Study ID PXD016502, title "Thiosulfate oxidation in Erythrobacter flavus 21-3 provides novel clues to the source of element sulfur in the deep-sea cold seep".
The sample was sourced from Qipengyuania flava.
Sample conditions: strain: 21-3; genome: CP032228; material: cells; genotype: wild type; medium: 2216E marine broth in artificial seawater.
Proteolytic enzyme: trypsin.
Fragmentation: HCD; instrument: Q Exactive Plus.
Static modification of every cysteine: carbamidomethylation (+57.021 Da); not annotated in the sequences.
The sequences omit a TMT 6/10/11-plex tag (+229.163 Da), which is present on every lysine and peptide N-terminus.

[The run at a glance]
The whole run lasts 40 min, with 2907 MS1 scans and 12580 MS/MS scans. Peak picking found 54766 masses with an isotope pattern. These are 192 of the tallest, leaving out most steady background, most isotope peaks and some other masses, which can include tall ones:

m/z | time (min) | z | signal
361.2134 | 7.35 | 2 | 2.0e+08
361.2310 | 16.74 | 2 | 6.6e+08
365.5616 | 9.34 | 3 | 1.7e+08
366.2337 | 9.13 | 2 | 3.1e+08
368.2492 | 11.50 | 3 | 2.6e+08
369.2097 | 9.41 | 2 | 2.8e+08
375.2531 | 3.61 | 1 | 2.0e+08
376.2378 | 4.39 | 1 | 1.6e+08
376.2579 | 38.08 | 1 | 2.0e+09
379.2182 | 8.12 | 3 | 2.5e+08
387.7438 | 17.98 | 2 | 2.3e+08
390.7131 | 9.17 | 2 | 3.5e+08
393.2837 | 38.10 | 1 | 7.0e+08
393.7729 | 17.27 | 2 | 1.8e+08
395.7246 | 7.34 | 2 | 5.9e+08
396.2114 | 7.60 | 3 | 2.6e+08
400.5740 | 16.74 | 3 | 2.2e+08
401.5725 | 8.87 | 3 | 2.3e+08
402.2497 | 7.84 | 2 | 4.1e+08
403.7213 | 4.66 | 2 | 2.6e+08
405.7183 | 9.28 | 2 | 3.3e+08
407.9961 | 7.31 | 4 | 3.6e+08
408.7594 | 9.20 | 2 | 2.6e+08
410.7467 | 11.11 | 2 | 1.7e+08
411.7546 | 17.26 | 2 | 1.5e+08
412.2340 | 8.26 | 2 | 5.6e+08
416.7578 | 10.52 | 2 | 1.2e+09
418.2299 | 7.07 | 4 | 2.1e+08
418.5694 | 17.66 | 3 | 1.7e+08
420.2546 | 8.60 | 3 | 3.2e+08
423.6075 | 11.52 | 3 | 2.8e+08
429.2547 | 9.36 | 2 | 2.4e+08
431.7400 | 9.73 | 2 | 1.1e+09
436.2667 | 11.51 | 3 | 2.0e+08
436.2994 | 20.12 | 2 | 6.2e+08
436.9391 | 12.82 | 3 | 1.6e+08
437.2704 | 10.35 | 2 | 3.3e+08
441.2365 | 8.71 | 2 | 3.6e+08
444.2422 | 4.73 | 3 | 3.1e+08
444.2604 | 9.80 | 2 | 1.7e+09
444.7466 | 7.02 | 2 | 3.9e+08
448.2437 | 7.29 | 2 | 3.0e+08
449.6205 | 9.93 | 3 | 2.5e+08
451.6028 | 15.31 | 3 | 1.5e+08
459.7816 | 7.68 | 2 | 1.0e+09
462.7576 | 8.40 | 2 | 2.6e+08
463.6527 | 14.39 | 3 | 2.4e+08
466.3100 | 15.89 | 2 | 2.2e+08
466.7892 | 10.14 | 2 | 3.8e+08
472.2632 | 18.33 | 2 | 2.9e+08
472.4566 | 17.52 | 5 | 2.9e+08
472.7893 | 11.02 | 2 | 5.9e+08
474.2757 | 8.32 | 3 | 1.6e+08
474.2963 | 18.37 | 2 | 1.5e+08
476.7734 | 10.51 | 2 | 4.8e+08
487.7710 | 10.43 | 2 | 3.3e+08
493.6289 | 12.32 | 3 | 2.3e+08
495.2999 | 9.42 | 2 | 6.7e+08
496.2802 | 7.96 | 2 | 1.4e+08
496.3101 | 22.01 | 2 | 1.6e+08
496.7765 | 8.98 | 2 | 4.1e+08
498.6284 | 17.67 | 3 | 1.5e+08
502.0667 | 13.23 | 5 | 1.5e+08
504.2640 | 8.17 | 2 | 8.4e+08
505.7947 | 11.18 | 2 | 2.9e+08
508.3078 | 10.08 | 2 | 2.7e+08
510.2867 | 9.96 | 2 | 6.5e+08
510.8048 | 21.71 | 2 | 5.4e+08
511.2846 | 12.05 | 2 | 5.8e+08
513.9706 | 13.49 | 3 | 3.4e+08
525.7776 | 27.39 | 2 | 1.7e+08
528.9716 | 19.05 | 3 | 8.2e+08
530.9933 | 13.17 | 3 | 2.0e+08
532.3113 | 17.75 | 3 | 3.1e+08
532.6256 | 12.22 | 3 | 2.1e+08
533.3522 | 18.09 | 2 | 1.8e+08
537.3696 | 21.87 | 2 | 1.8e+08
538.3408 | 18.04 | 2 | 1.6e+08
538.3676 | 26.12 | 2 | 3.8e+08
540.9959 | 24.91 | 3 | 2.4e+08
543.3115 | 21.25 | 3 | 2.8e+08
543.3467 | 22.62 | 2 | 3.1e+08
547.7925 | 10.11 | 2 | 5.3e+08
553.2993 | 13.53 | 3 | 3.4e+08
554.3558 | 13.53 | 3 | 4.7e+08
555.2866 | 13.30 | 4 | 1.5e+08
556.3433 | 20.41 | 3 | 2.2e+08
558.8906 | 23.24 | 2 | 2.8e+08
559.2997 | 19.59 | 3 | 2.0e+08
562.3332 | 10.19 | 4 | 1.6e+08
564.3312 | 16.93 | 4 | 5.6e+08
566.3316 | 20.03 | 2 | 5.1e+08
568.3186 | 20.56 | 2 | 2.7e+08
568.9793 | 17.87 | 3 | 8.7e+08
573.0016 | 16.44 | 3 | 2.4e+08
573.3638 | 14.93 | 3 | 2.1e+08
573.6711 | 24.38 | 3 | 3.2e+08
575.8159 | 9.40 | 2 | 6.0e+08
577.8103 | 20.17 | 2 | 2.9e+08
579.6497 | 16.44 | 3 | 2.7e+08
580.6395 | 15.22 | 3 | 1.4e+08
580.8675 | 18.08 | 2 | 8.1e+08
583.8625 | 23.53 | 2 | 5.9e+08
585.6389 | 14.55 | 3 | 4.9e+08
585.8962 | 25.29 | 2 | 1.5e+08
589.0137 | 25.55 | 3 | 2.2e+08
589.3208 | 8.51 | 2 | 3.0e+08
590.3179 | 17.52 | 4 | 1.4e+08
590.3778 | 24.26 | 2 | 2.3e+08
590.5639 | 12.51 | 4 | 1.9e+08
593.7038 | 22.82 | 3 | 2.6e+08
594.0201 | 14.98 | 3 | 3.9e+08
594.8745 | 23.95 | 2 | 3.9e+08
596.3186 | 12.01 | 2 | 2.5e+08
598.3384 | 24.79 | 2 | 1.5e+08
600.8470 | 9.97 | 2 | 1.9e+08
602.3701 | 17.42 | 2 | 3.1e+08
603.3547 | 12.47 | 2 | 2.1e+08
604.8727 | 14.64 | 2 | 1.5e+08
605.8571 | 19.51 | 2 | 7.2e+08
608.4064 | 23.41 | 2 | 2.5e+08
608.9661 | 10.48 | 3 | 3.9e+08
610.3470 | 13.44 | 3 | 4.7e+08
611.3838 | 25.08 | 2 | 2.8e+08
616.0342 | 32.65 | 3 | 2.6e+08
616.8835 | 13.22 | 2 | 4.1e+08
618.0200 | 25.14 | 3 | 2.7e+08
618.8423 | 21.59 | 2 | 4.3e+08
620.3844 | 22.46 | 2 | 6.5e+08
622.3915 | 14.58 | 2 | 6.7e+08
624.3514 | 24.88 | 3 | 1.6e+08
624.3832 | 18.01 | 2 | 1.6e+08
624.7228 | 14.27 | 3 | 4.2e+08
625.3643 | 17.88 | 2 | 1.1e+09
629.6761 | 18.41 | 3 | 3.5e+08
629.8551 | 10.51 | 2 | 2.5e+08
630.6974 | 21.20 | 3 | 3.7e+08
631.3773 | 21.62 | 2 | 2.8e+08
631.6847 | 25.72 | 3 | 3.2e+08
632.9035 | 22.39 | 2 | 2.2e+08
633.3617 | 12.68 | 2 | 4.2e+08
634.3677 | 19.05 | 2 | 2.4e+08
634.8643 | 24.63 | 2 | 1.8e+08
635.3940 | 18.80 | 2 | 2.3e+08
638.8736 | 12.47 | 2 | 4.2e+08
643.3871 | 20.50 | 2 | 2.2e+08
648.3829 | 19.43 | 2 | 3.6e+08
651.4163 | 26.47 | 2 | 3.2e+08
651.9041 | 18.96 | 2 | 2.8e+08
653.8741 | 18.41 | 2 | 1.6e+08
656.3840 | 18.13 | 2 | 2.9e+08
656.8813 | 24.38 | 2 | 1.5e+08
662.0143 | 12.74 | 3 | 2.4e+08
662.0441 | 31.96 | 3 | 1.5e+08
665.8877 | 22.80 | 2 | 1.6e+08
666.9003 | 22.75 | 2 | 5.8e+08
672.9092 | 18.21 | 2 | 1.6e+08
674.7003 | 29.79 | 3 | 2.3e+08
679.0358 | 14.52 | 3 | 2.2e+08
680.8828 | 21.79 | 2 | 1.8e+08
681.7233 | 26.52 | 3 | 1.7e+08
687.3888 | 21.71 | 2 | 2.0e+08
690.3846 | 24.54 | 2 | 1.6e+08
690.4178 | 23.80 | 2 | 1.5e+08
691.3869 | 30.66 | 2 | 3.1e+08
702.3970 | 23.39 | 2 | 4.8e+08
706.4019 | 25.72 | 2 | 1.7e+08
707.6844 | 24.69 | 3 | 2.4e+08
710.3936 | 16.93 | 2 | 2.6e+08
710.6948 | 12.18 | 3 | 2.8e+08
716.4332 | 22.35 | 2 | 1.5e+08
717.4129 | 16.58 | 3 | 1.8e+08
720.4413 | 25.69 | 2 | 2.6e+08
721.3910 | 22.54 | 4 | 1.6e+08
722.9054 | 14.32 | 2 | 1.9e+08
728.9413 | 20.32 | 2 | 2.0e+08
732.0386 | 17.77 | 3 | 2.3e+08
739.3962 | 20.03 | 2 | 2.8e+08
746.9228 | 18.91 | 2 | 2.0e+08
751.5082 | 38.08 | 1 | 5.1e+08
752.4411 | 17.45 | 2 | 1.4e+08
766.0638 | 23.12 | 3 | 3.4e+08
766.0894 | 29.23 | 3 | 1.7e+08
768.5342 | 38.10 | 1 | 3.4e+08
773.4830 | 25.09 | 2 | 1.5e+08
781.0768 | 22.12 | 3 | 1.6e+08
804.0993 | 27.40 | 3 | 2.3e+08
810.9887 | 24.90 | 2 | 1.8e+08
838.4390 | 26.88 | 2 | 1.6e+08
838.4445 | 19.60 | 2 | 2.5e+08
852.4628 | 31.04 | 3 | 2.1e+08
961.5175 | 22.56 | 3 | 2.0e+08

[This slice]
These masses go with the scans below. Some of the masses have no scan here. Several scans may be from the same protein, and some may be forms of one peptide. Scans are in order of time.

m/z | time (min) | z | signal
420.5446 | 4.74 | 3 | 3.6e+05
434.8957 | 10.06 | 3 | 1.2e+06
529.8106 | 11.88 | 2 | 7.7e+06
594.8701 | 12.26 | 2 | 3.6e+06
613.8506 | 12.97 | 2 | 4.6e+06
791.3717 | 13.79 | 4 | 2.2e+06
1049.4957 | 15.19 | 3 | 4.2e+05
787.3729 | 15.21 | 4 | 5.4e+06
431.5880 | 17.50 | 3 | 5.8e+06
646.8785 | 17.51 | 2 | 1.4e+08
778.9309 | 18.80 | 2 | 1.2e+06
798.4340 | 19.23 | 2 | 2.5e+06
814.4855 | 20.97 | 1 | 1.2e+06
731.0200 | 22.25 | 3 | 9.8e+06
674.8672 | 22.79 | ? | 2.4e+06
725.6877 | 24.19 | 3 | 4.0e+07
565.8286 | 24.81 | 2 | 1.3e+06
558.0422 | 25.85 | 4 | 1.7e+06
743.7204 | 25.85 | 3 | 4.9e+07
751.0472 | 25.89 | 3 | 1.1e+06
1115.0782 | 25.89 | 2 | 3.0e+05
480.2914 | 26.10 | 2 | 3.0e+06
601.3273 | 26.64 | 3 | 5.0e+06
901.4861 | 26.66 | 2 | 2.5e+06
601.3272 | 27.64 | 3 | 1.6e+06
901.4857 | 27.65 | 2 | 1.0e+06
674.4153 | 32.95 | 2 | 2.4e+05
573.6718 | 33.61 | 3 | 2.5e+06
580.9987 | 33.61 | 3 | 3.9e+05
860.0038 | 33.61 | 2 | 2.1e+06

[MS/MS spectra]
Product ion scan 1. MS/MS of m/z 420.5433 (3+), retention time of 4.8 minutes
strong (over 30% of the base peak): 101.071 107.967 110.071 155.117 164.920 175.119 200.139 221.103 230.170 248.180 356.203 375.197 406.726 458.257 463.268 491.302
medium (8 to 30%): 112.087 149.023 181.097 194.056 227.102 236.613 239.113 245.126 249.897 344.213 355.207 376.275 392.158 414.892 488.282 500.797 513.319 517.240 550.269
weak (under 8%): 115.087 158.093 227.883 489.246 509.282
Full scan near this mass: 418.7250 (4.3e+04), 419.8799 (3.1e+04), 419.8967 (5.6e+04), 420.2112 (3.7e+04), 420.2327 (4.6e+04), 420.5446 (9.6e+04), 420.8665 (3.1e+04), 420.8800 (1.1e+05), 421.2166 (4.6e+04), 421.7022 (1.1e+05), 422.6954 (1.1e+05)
What each peak is: -
Peptide call: unknown

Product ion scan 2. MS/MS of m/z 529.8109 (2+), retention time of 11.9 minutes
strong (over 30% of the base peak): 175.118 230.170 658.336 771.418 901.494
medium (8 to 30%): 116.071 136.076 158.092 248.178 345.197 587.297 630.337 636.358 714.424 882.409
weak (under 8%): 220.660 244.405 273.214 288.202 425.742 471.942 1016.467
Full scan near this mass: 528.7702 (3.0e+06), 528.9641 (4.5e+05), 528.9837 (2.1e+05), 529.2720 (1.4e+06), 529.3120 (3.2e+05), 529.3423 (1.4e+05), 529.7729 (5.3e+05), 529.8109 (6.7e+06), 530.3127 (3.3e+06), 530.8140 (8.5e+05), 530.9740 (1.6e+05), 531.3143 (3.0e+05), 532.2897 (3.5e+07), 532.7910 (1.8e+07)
What each peak is:
175.12,y1+
288.20,y2+
714.42,y6+
345.20,b1+
587.30,b3+
658.34,b4+
771.42,b5+
158.09,y1-NH3+
630.34,a4+
230.17,whole tag
Peptide call: DNQALIR
Probability correct: 99%
Protein: Iron permease (D0Y83_01515, A0A5P6N7X6, Qipengyuania flava)

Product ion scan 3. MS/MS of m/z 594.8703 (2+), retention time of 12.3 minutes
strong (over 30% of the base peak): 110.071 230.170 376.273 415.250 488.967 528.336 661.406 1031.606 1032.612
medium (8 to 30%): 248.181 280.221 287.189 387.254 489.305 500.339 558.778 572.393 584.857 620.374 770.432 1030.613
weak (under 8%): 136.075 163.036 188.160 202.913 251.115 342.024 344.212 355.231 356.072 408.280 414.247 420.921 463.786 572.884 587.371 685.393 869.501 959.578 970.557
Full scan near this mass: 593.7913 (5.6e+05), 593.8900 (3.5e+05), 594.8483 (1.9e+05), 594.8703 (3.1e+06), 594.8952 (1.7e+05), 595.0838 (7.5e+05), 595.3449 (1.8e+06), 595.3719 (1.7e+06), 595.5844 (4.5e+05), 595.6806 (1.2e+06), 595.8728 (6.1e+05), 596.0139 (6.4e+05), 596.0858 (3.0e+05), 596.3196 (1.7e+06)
What each peak is:
376.27,y1+
661.41,y4+
287.19,b1+
344.21,b2+
415.25,b3+
528.34,b4+
387.25,a3+
500.34,a4+
230.17,whole tag
Peptide call: GGAIPSTK
Probability correct: 95%
Protein: Imidazoleglycerol-phosphate dehydratase (hisB, A0A5P6N7D2, Qipengyuania flava)

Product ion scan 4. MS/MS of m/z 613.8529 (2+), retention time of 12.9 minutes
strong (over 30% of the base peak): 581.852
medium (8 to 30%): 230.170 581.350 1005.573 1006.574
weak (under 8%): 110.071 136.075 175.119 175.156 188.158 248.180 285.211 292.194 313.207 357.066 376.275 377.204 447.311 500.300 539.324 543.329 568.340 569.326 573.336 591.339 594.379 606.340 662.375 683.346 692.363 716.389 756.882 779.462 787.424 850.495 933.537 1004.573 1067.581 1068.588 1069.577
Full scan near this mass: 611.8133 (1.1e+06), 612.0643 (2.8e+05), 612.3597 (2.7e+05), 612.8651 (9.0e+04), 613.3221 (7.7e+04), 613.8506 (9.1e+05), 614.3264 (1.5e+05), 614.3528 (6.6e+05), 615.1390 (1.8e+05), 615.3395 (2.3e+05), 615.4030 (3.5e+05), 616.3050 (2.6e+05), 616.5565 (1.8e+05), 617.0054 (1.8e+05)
What each peak is: -
Peptide call: no peptide assigned

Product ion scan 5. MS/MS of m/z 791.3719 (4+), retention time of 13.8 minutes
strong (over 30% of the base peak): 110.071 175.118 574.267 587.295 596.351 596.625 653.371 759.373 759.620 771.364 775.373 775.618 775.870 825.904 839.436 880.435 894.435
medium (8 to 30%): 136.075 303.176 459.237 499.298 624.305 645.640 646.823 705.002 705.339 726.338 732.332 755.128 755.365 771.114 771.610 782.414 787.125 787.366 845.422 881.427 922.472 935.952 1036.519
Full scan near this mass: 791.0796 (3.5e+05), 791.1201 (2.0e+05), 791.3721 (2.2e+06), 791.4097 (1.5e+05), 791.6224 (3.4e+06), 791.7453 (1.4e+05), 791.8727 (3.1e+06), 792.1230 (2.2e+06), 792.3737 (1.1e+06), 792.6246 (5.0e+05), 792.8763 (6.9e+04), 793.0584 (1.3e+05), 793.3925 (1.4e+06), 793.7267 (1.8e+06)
What each peak is:
175.12,y1+
303.18,y2+
499.30,y4+
596.35,y5+
653.37,y6+
782.41,y7+
839.44,y8+
459.24,b2+
574.27,b3+
732.33,b5+
845.42,b6+
646.82,b9++
825.90,b13++
894.44,b14++
596.63,b14+++
645.64,b15+++
726.34,b17+++
922.47,y9-CH4SO+
1036.52,y10-CH4SO+
775.37,parent-CH4SO++++
110.07,imm(H)
136.08,imm(Y)
775.62,parent-CH4SO++++ isotope
775.87,parent-CH4SO++++ 2nd isotope
Peptide call: NDDGTIYQRPFGGHM[+15.9949]QNM[+15.9949]GEGPPVQR
Probability correct: 99%
Protein: Succinate dehydrogenase flavoprotein subunit (sdhA, A0A222EU96, Qipengyuania flava)

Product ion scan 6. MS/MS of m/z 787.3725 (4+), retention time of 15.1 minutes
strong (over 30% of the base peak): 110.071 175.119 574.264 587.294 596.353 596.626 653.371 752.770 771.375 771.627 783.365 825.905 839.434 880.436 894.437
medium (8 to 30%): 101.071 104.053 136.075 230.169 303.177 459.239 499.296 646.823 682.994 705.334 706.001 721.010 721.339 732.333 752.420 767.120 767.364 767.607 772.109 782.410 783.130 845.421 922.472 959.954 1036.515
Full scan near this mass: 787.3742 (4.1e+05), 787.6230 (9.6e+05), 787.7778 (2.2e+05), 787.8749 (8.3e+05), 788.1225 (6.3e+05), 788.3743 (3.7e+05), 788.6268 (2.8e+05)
Relative to scan 5, the neutral mass is about 16.00 Da lighter. The peaks in common include scan 5's b14+++, y1+, y2+, y4+, y5+, y6+, y7+ and y8+. Moved by the same mass, divided by the ion's charge: scan 5's b17+++ to 721.01.
What each peak is:
175.12,y1+
303.18,y2+
499.30,y4+
596.35,y5+
653.37,y6+
782.41,y7+
839.43,y8+
459.24,b2+
574.26,b3+
732.33,b5+
845.42,b6+
646.82,b9++
825.91,b13++
894.44,b14++
596.63,b14+++
959.95,b15++
682.99,b16+++
721.01,b17+++
922.47,y9-CH4SO+
1036.52,y10-CH4SO+
771.38,parent-CH4SO++++
101.07,imm(Q)
104.05,imm(M)
110.07,imm(H)
136.08,imm(Y)
230.17,whole tag
721.34,b17+++ isotope
771.63,parent-CH4SO++++ isotope
Peptide call: NDDGTIYQRPFGGHMQNM[+15.9949]GEGPPVQR
Probability correct: 85%
Next best: NDDGTIYQRPFGGHM[+15.9949]QNMGEGPPVQR (confidence 10%)
Too few site-determining ions to place the modification firmly.
Protein: Succinate dehydrogenase flavoprotein subunit (sdhA, A0A222EU96, Qipengyuania flava)

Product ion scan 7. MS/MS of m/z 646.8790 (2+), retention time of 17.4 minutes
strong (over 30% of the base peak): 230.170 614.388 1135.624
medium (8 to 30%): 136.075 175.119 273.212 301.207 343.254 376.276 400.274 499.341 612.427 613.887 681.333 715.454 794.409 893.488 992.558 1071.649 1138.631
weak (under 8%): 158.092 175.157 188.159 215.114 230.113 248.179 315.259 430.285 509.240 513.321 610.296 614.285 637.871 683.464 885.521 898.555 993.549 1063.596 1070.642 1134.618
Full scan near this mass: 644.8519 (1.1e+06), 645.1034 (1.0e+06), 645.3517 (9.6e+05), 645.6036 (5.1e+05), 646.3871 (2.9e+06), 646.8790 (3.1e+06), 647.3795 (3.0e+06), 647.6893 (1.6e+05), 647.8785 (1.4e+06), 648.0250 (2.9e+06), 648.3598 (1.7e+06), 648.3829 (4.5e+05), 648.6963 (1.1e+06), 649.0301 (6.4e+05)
What each peak is:
175.12,y1+
509.24,y5+
610.30,y6+
681.33,y7+
794.41,y8+
893.49,y9+
992.56,y10+
301.21,b1+
400.27,b2+
499.34,b3+
612.43,b4+
683.46,b5+
898.56,b8+
158.09,y1-NH3+
215.11,y2-NH3+
273.21,a1+
637.87,parent-H2O++
230.11,internal ATG
136.08,imm(Y)
230.17,whole tag
Peptide call: AVVLATGGYGR
Probability correct: 99%
Protein: Succinate dehydrogenase flavoprotein subunit (sdhA, A0A222EU96, Qipengyuania flava)

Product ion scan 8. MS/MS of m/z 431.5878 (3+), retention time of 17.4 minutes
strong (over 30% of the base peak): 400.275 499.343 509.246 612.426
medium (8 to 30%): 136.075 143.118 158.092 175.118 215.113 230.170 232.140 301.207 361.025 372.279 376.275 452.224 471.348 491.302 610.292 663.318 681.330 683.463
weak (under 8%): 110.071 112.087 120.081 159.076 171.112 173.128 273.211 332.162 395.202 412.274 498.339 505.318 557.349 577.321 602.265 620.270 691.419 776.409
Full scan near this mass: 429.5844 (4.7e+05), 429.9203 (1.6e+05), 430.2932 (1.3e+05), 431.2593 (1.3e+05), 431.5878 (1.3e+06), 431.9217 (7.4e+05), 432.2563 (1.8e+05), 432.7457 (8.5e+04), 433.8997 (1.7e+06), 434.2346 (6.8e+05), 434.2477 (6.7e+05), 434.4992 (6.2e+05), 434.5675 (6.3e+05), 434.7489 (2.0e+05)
Same neutral mass as scan 7, at another charge and at about the same time. Shared peaks include scan 7's b2+, b3+, b4+, b5+, y1+, y5+, y6+ and y7+.
What each peak is:
175.12,y1+
232.14,y2+
395.20,y3+
452.22,y4+
509.25,y5+
610.29,y6+
681.33,y7+
301.21,b1+
400.28,b2+
499.34,b3+
612.43,b4+
683.46,b5+
158.09,y1-NH3+
215.11,y2-NH3+
663.32,y7-H2O+
332.16,y7-H2O++
776.41,y8-H2O+
273.21,a1+
372.28,a2+
471.35,a3+
159.08,internal TG
112.09,imm(R-NH3)
136.08,imm(Y)
230.17,whole tag
Peptide call: AVVLATGGYGR
Probability correct: 99%
Protein: Succinate dehydrogenase flavoprotein subunit (sdhA, A0A222EU96, Qipengyuania flava)

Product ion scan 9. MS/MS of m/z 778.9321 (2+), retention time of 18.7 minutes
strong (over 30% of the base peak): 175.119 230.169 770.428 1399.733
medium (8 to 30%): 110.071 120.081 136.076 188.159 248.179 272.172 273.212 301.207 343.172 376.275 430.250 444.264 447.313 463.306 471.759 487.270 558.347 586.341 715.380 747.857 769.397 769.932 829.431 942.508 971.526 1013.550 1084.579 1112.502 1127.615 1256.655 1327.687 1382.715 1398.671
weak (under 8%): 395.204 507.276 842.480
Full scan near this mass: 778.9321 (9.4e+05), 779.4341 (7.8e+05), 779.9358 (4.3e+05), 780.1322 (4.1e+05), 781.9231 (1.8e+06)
What each peak is:
175.12,y1+
842.48,y8+
971.53,y9+
1127.62,y11+
1256.66,y12+
301.21,b1+
430.25,b2+
487.27,b3+
586.34,b4+
715.38,b5+
829.43,b6+
942.51,b7+
1013.55,b8+
1084.58,b9+
343.17,y3-NH3+
273.21,a1+
558.35,a4+
769.93,parent-H2O++
230.17,whole tag
Peptide call: AEGVENLAAINAR
Probability correct: 99%
Protein: Succinate dehydrogenase flavoprotein subunit (sdhA, A0A222EU96, Qipengyuania flava)

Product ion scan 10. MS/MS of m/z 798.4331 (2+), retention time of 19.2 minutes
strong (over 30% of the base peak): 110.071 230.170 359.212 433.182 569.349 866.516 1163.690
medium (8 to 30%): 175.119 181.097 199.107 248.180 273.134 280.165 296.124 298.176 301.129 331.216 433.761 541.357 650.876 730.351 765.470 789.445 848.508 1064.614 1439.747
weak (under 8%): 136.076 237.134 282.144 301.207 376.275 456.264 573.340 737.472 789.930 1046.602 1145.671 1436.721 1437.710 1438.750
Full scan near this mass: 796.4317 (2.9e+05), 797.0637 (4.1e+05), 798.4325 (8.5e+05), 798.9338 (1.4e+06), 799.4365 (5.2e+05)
What each peak is:
296.12,y2+
433.18,y3+
730.35,y6+
359.21,b1+
456.26,b2+
569.35,b3+
765.47,b5+
866.52,b6+
1064.61,b8+
1163.69,b9+
650.88,b10++
848.51,b6-H2O+
1046.60,b8-H2O+
1145.67,b9-H2O+
331.22,a1+
541.36,a3+
737.47,a5+
181.10,internal TP-H2O
199.11,internal TP
237.13,internal VH
273.13,internal HY-CO
280.17,internal PVT-H2O
298.18,internal PVT
301.13,internal HY
110.07,imm(H)
136.08,imm(Y)
230.17,whole tag
Peptide call: EPLPVTPTVHYN
Probability correct: 99%
Protein: Succinate dehydrogenase flavoprotein subunit (sdhA, A0A222EU96, Qipengyuania flava)

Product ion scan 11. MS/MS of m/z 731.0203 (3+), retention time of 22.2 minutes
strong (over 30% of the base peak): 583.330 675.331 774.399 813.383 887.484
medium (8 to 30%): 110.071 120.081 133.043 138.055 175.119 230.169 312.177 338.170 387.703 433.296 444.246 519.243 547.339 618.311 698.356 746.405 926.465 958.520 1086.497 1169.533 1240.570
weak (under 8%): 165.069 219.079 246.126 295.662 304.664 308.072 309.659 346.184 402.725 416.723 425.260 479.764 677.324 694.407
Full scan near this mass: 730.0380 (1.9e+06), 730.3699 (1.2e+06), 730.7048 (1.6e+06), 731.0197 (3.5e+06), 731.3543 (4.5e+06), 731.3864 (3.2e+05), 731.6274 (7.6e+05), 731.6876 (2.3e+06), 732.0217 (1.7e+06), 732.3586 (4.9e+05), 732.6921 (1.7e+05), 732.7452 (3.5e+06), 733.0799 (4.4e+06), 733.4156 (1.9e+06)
What each peak is:
175.12,y1+
312.18,y2+
425.26,y3+
583.33,y5+
698.36,y6+
813.38,y7+
926.47,y8+
1086.50,y9+
519.24,b2+
618.31,b3+
675.33,b4+
774.40,b5+
887.48,b6+
958.52,b7+
1169.53,y10-CH4SO+
1240.57,y11-CH4SO+
746.41,a5+
219.08,internal AM[+15.9949]
308.07,internal M[+15.9949]C
110.07,imm(H)
133.04,imm(C(cam))
230.17,whole tag
Peptide call: ECVGVIAM[+15.9949]CLDDGTIHR
Probability correct: 99%
Protein: Succinate dehydrogenase flavoprotein subunit (sdhA, A0A222EU96, Qipengyuania flava)

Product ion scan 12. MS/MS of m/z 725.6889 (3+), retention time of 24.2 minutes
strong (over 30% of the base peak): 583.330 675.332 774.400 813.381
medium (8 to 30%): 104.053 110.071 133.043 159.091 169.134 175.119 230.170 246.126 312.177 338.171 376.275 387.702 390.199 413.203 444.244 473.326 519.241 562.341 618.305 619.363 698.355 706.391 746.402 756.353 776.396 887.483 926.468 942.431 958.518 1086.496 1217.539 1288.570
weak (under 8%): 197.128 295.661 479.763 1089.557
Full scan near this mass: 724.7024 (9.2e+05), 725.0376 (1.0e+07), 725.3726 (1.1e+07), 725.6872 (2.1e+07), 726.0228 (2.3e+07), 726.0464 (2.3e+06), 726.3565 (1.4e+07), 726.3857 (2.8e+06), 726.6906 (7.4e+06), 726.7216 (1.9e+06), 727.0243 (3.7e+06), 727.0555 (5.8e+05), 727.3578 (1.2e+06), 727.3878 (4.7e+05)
Relative to scan 11, the neutral mass is about 15.99 Da lighter. The peaks in common include that scan's b7+, y1+, y2+, y5+, y6+, y7+, y8+ and y9+.
What each peak is:
175.12,y1+
312.18,y2+
583.33,y5+
698.36,y6+
813.38,y7+
926.47,y8+
1086.50,y9+
1217.54,y10+
1288.57,y11+
519.24,b2+
618.31,b3+
675.33,b4+
774.40,b5+
887.48,b6+
958.52,b7+
1089.56,b8+
746.40,a5+
104.05,imm(M)
110.07,imm(H)
133.04,imm(C(cam))
230.17,whole tag
Peptide call: ECVGVIAMCLDDGTIHR
Probability correct: 95%
Protein: Succinate dehydrogenase flavoprotein subunit (sdhA, A0A222EU96, Qipengyuania flava)
Likely also present: CPPGDWPVTDLSGGEK, 3+, precursor 725.04. Ions: y1+ 376.28, y3+ 562.34, y4+ 619.36, y5+ 706.39, b5+ 756.35, b6+ 942.43

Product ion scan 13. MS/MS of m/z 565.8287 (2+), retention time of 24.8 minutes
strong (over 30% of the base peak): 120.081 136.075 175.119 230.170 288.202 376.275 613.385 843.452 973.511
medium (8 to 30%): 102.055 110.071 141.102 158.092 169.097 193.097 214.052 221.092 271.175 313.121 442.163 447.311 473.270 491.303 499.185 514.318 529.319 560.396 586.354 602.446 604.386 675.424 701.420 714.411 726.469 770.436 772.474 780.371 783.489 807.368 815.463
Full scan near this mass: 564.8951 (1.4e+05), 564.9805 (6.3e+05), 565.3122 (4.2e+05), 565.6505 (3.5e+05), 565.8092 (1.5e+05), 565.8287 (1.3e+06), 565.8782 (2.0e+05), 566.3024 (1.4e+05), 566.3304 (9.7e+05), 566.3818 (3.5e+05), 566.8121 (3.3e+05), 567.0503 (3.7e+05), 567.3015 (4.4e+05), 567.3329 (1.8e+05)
What each peak is:
175.12,y1+
288.20,y2+
473.27,b2+
586.35,b3+
714.41,b4+
843.45,b5+
158.09,y1-NH3+
271.18,y2-NH3+
815.46,a5+
102.06,imm(E)
230.17,whole tag
Peptide call: GWLQELR
Probability correct: 98%
Protein: Ribonuclease T (EKJ_04310, A0A222ER14, Qipengyuania flava)

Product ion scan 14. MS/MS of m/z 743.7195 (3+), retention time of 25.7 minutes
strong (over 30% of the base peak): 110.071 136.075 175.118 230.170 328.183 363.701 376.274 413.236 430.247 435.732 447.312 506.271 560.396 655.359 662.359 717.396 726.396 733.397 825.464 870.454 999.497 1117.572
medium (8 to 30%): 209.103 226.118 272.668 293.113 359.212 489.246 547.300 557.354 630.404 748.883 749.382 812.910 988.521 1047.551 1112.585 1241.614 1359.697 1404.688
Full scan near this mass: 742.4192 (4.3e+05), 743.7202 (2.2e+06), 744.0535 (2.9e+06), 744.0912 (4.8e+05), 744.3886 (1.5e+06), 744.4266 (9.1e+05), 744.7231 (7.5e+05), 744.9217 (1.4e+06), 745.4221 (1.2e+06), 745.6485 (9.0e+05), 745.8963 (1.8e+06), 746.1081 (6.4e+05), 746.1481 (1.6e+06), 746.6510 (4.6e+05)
What each peak is:
175.12,y1+
506.27,y4+
662.36,y6+
733.40,y7+
870.45,y8+
435.73,y8++
999.50,y9+
1112.59,y10+
1241.61,y11+
1404.69,y12+
359.21,b1+
430.25,b2+
655.36,b4+
726.40,b5+
825.46,b6+
988.52,b7+
1117.57,b8+
1359.70,b10+
748.88,b11++
812.91,b13++
489.25,y4-NH3+
209.10,internal HA
226.12,internal PQ
293.11,internal YE
110.07,imm(H)
136.08,imm(Y)
230.17,whole tag
749.38,b11++ isotope
Peptide call: EAPQAVYELEHAGVPFSR
Probability correct: 99%
Protein: Succinate dehydrogenase flavoprotein subunit (sdhA, A0A222EU96, Qipengyuania flava)

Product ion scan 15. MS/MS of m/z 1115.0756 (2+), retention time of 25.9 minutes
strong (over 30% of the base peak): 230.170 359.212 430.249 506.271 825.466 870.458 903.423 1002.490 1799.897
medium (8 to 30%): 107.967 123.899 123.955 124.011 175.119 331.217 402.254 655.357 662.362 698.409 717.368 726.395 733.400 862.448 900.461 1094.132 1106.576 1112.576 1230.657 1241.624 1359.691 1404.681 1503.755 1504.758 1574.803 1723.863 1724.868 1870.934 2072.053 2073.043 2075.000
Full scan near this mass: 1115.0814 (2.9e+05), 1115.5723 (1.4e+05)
The same neutral mass as scan 14, at another charge and at about the same time. Recurring here: scan 14's y1+, y4+, y6+, y7+, y8+, y10+, y11+ and y12+.
What each peak is:
175.12,y1+
506.27,y4+
662.36,y6+
733.40,y7+
870.46,y8+
1112.58,y10+
1241.62,y11+
1404.68,y12+
1503.76,y13+
1574.80,y14+
1799.90,y16+
900.46,y16++
1870.93,y17+
359.21,b1+
430.25,b2+
655.36,b4+
726.40,b5+
825.47,b6+
1230.66,b9+
1359.69,b10+
1723.86,b14+
862.45,b14++
331.22,a1+
402.25,a2+
1106.58,parent-NH3++
230.17,whole tag
1504.76,y13+ isotope
1724.87,b14+ isotope
Peptide call: EAPQAVYELEHAGVPFSR
Probability correct: 99%
Protein: Succinate dehydrogenase flavoprotein subunit (sdhA, A0A222EU96, Qipengyuania flava)

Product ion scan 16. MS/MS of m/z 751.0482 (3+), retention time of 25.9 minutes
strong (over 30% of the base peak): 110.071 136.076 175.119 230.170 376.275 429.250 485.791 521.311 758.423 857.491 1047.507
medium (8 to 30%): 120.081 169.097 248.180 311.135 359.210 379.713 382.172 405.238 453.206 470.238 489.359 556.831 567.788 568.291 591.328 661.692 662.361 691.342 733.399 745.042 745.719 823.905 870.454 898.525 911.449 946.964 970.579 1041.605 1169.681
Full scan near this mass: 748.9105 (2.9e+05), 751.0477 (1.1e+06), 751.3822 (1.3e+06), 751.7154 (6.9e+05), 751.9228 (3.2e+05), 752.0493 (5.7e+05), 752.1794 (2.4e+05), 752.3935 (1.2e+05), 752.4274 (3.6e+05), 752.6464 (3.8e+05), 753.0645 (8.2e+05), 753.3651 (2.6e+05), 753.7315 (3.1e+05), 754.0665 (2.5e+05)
What each peak is:
175.12,y1+
662.36,y6+
733.40,y7+
870.45,y8+
567.79,y10++
911.45,y16++
946.96,y17++
359.21,b1+
823.91,b13++
745.04,parent-H2O+++
110.07,imm(H)
120.08,imm(F)
136.08,imm(Y)
230.17,whole tag
568.29,y10++ isotope
Peptide call: EAPQAVYELEHAGVPFSR plus a sodium ion in place of a proton (+21.982 Da), site not determined
Probability correct: 40%
Protein: Succinate dehydrogenase flavoprotein subunit (sdhA, A0A222EU96, Qipengyuania flava), if the peptide is right

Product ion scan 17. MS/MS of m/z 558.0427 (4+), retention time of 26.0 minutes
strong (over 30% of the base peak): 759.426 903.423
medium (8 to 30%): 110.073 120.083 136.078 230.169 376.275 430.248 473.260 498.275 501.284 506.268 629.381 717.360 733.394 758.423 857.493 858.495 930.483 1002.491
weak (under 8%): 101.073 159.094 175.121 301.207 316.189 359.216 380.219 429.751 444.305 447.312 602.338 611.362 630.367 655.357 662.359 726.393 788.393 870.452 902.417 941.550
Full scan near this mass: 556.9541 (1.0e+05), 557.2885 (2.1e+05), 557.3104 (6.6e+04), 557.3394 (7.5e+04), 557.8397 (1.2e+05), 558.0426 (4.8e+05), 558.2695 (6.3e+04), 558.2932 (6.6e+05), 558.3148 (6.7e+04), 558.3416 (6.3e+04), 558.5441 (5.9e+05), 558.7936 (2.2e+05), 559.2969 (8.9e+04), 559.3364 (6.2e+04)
Same neutral mass as scan 14, in a different charge state and at about the same time. Recurring here: scan 14's b2+, b4+, b5+, y1+, y4+, y6+, y7+ and y8+.
What each peak is:
175.12,y1+
506.27,y4+
662.36,y6+
733.39,y7+
870.45,y8+
359.22,b1+
430.25,b2+
655.36,b4+
726.39,b5+
110.07,imm(H)
120.08,imm(F)
136.08,imm(Y)
230.17,whole tag
Peptide call: EAPQAVYELEHAGVPFSR
Probability correct: 99%
Protein: Succinate dehydrogenase flavoprotein subunit (sdhA, A0A222EU96, Qipengyuania flava)

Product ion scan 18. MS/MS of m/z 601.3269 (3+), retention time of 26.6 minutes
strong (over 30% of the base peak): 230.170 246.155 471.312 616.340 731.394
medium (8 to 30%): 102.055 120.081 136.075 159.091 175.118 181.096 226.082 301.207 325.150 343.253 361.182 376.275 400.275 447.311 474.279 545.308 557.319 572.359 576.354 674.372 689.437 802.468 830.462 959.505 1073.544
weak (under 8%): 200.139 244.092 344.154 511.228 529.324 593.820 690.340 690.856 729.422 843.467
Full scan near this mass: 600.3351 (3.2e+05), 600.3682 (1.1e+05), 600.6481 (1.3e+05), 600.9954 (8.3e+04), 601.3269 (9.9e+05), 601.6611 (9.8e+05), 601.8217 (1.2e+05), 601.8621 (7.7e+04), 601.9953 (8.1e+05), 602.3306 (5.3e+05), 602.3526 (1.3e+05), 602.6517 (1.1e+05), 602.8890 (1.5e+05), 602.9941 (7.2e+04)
What each peak is:
175.12,y1+
246.16,y2+
361.18,y3+
181.10,y3++
545.31,y5+
616.34,y6+
729.42,y7+
843.47,y8+
343.25,b1+
674.37,b4+
731.39,b5+
830.46,b6+
959.51,b7+
1073.54,b8+
344.15,y3-NH3+
802.47,a6+
226.08,internal EN-H2O
244.09,internal EN
102.06,imm(E)
230.17,whole tag
Peptide call: LMAEGVENLAAIN[+0.9840]AR
Probability correct: 99%
Protein: Succinate dehydrogenase flavoprotein subunit (sdhA, A0A222EU96, Qipengyuania flava)

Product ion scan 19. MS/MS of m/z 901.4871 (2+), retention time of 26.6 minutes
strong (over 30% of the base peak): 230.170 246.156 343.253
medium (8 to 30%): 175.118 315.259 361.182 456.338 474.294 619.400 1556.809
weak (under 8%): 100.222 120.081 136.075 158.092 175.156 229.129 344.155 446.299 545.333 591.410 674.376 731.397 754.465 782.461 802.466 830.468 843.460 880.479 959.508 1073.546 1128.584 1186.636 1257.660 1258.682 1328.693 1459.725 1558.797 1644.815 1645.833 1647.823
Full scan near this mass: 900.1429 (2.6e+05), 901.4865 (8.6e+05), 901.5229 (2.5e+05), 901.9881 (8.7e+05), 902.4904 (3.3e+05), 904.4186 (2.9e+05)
The same neutral mass as scan 18, in a different charge state and at about the same time. Recurring here: that scan's b5+, b6+, b7+, b8+, y1+, y2+, y3+ and y8+.
What each peak is:
175.12,y1+
246.16,y2+
361.18,y3+
843.46,y8+
1128.58,y11+
1459.73,y14+
343.25,b1+
474.29,b2+
545.33,b3+
674.38,b4+
731.40,b5+
830.47,b6+
959.51,b7+
1073.55,b8+
1186.64,b9+
1257.66,b10+
1328.69,b11+
1556.81,b13+
158.09,y1-NH3+
229.13,y2-NH3+
344.16,y3-NH3+
315.26,a1+
446.30,a2+
802.47,a6+
230.17,whole tag
Peptide call: LMAEGVENLAAIN[+0.9840]AR
Probability correct: 99%
Protein: Succinate dehydrogenase flavoprotein subunit (sdhA, A0A222EU96, Qipengyuania flava)

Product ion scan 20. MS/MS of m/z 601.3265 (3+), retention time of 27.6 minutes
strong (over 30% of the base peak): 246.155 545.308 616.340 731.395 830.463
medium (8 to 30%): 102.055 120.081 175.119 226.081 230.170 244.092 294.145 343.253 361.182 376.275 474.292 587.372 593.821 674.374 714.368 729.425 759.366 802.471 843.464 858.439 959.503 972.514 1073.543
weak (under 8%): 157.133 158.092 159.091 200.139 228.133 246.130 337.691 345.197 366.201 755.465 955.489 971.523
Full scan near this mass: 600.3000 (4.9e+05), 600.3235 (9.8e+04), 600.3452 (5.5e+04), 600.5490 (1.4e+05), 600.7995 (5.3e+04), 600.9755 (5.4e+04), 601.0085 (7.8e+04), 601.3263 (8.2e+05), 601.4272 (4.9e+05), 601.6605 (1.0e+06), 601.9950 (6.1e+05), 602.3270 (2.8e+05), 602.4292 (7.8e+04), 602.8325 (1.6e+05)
Same precursor as scan 18. Shared peaks include that scan's b8+, y1+, y2+, y3+, y5+, y6+, y7+ and y8+.
What each peak is:
175.12,y1+
246.16,y2+
361.18,y3+
545.31,y5+
616.34,y6+
729.43,y7+
843.46,y8+
972.51,y9+
343.25,b1+
474.29,b2+
674.37,b4+
731.40,b5+
830.46,b6+
959.50,b7+
1073.54,b8+
158.09,y1-NH3+
955.49,y9-NH3+
802.47,a6+
200.14,internal NL-CO
226.08,internal EN-H2O
228.13,internal NL
244.09,internal EN
102.06,imm(E)
230.17,whole tag
Peptide call: LMAEGVENLAAIN[+0.9840]AR
Probability correct: 99%
Protein: Succinate dehydrogenase flavoprotein subunit (sdhA, A0A222EU96, Qipengyuania flava)

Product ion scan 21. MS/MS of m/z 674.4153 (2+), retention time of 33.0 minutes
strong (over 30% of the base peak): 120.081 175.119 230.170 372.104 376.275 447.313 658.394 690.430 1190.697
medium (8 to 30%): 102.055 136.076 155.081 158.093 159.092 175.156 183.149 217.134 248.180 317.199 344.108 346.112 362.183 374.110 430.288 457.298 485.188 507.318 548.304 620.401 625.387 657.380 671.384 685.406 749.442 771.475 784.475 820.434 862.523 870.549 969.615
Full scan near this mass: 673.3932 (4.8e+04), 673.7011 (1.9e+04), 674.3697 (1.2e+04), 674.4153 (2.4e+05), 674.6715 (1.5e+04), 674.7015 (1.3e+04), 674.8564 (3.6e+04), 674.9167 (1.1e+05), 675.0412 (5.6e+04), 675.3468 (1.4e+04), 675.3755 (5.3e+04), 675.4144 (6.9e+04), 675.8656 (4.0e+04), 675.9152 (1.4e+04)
What each peak is:
175.12,y1+
690.43,y6+
317.20,b1+
430.29,b2+
658.39,b4+
771.48,b5+
870.55,b6+
969.62,b7+
158.09,y1-NH3+
362.18,y3-NH3+
507.32,y9-H2O++
120.08,imm(F)
230.17,whole tag
Peptide call: SLIDLVVFGR
Probability correct: 99%
Protein: Succinate dehydrogenase flavoprotein subunit (sdhA, A0A222EU96, Qipengyuania flava)

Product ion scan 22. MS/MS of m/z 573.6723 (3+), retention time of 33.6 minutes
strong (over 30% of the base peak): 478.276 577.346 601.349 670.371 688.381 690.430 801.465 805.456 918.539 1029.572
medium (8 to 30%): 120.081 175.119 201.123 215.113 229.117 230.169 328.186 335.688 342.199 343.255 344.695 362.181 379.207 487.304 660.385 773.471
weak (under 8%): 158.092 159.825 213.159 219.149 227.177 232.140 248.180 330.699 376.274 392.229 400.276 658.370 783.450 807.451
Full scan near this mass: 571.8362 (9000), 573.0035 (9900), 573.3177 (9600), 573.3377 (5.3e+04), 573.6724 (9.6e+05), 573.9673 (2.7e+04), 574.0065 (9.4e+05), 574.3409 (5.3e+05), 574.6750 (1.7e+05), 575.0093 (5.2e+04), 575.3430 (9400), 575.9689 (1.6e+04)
Relative to scan 21, this peptide measures about 371.18 Da heavier. Shared peaks include that scan's y1+ and y6+. Shifted by that mass: that scan's b1+ to 688.38 (b5+ here), b2+ to 801.47 (b6+ here), b4+ to 1029.57 (b8+ here).
What each peak is:
175.12,y1+
232.14,y2+
379.21,y3+
478.28,y4+
577.35,y5+
690.43,y6+
805.46,y7+
918.54,y8+
343.26,b1+
400.28,b2+
487.30,b3+
601.35,b4+
688.38,b5+
801.47,b6+
1029.57,b8+
158.09,y1-NH3+
215.11,y2-NH3+
362.18,y3-NH3+
670.37,b5-H2O+
783.45,b6-H2O+
660.39,a5+
773.47,a6+
201.12,internal SL
213.16,internal LV
227.18,internal LI
229.12,internal ID
328.19,internal DLV
342.20,internal LID
120.08,imm(F)
230.17,whole tag
Peptide call: LGSNSLIDLVVFGR
Probability correct: 99%
Protein: Succinate dehydrogenase flavoprotein subunit (sdhA, A0A222EU96, Qipengyuania flava)

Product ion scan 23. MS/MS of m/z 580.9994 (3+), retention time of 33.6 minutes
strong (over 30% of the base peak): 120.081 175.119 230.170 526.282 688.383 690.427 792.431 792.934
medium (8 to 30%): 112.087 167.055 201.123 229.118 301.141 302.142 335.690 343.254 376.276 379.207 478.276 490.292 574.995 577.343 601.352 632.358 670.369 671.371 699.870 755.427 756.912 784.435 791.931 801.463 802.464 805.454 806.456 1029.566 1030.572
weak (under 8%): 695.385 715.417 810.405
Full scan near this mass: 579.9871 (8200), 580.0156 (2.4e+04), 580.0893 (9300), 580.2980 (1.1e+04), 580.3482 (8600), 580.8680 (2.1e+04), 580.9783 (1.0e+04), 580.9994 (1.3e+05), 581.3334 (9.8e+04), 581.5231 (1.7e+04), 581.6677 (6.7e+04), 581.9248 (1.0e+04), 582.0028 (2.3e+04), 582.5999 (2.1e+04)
Relative to scan 22, the neutral mass is about 21.98 Da heavier. The peaks in common include that scan's b4+, b5+, b6+, y1+, y3+, y4+, y5+ and y6+.
What each peak is:
175.12,y1+
379.21,y3+
478.28,y4+
577.34,y5+
690.43,y6+
699.87,y13++
343.25,b1+
601.35,b4+
688.38,b5+
801.46,b6+
810.41,y7-NH3+
670.37,b5-H2O+
784.44,b6-NH3+
575.00,parent-H2O+++
112.09,imm(R-NH3)
120.08,imm(F)
230.17,whole tag
Peptide call: LGSNSLIDLVVFGR with a sodium ion in place of a proton (+21.982 Da) (unlocalised)
Probability correct: 90%
Protein: Succinate dehydrogenase flavoprotein subunit (sdhA, A0A222EU96, Qipengyuania flava)

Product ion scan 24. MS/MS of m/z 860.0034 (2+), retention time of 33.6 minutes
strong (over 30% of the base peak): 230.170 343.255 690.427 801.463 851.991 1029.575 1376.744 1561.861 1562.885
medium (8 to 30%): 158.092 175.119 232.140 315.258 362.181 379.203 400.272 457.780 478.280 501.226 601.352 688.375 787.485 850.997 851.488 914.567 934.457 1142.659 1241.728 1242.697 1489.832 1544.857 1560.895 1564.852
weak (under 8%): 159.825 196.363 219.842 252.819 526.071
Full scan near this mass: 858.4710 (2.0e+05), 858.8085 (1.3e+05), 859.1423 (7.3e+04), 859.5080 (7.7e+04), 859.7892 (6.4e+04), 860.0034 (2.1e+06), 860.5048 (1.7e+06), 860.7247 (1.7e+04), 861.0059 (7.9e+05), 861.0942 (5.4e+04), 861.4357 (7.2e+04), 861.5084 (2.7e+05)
Same neutral mass as scan 22, in a different charge state and at about the same time. Recurring here: scan 22's b5+, b6+, b8+, y1+, y2+, y3+, y4+ and y6+.
What each peak is:
175.12,y1+
232.14,y2+
379.20,y3+
478.28,y4+
690.43,y6+
1376.74,y13+
343.26,b1+
400.27,b2+
601.35,b4+
688.38,b5+
801.46,b6+
914.57,b7+
1029.58,b8+
1142.66,b9+
1241.73,b10+
158.09,y1-NH3+
362.18,y3-NH3+
315.26,a1+
851.00,parent-H2O++
851.49,parent-NH3++
230.17,whole tag
Peptide call: LGSNSLIDLVVFGR
Probability correct: 99%
Protein: Succinate dehydrogenase flavoprotein subunit (sdhA, A0A222EU96, Qipengyuania flava)

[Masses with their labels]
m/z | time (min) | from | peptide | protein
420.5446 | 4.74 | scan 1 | unknown | -
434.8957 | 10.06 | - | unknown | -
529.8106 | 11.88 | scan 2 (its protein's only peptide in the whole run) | DNQALIR | Iron permease (A0A5P6N7X6) (rests on one peptide)
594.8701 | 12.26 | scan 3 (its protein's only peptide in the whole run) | GGAIPSTK | hisB (rests on one peptide)
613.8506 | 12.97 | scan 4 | unknown | -
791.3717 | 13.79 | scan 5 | NDDGTIYQRPFGGHM[+15.9949]QNM[+15.9949]GEGPPVQR | sdhA
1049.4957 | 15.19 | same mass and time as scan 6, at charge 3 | NDDGTIYQRPFGGHMQNM[+15.9949]GEGPPVQR (site uncertain) | sdhA
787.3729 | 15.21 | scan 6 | NDDGTIYQRPFGGHMQNM[+15.9949]GEGPPVQR (site uncertain) | sdhA
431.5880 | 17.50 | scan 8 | AVVLATGGYGR | sdhA
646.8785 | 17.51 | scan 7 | AVVLATGGYGR | sdhA
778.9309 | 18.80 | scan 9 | AEGVENLAAINAR | sdhA
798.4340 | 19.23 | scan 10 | EPLPVTPTVHYN | sdhA
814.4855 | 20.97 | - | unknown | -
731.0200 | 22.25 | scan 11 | ECVGVIAM[+15.9949]CLDDGTIHR | sdhA
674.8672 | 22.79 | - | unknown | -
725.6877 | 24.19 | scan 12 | ECVGVIAMCLDDGTIHR | sdhA
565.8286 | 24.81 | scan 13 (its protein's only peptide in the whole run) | GWLQELR | Ribonuclease T (A0A222ER14) (rests on one peptide)
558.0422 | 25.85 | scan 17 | EAPQAVYELEHAGVPFSR | sdhA
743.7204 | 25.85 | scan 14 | EAPQAVYELEHAGVPFSR | sdhA
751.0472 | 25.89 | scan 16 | EAPQAVYELEHAGVPFSR + a sodium ion in place of a proton (+21.982 Da) (site open) (only a guess) | sdhA, if the peptide is right
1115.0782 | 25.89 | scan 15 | EAPQAVYELEHAGVPFSR | sdhA
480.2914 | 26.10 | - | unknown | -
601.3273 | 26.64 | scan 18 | LMAEGVENLAAIN[+0.9840]AR | sdhA
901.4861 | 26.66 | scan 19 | LMAEGVENLAAIN[+0.9840]AR | sdhA
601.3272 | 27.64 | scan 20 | LMAEGVENLAAIN[+0.9840]AR | sdhA
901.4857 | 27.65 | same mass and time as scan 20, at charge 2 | LMAEGVENLAAIN[+0.9840]AR | sdhA
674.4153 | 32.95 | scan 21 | SLIDLVVFGR | sdhA
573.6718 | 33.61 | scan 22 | LGSNSLIDLVVFGR | sdhA
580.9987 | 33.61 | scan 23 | LGSNSLIDLVVFGR with a sodium ion in place of a proton (+21.982 Da); the site is not settled | sdhA
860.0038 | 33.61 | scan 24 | LGSNSLIDLVVFGR | sdhA

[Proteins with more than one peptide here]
- Scans 5, 6, 7, 8, 9, 10, 11, 12, 14, 15, 17, 18, 19, 20, 21, 22, 23 and 24: 9 peptides of Succinate dehydrogenase flavoprotein subunit (sdhA, A0A222EU96, Qipengyuania flava). These scans cover residues 104-147, 194-210, 215-225, 362-373, 417-430 and 496-510 of its 619 residues. Scan 16 may belong here too.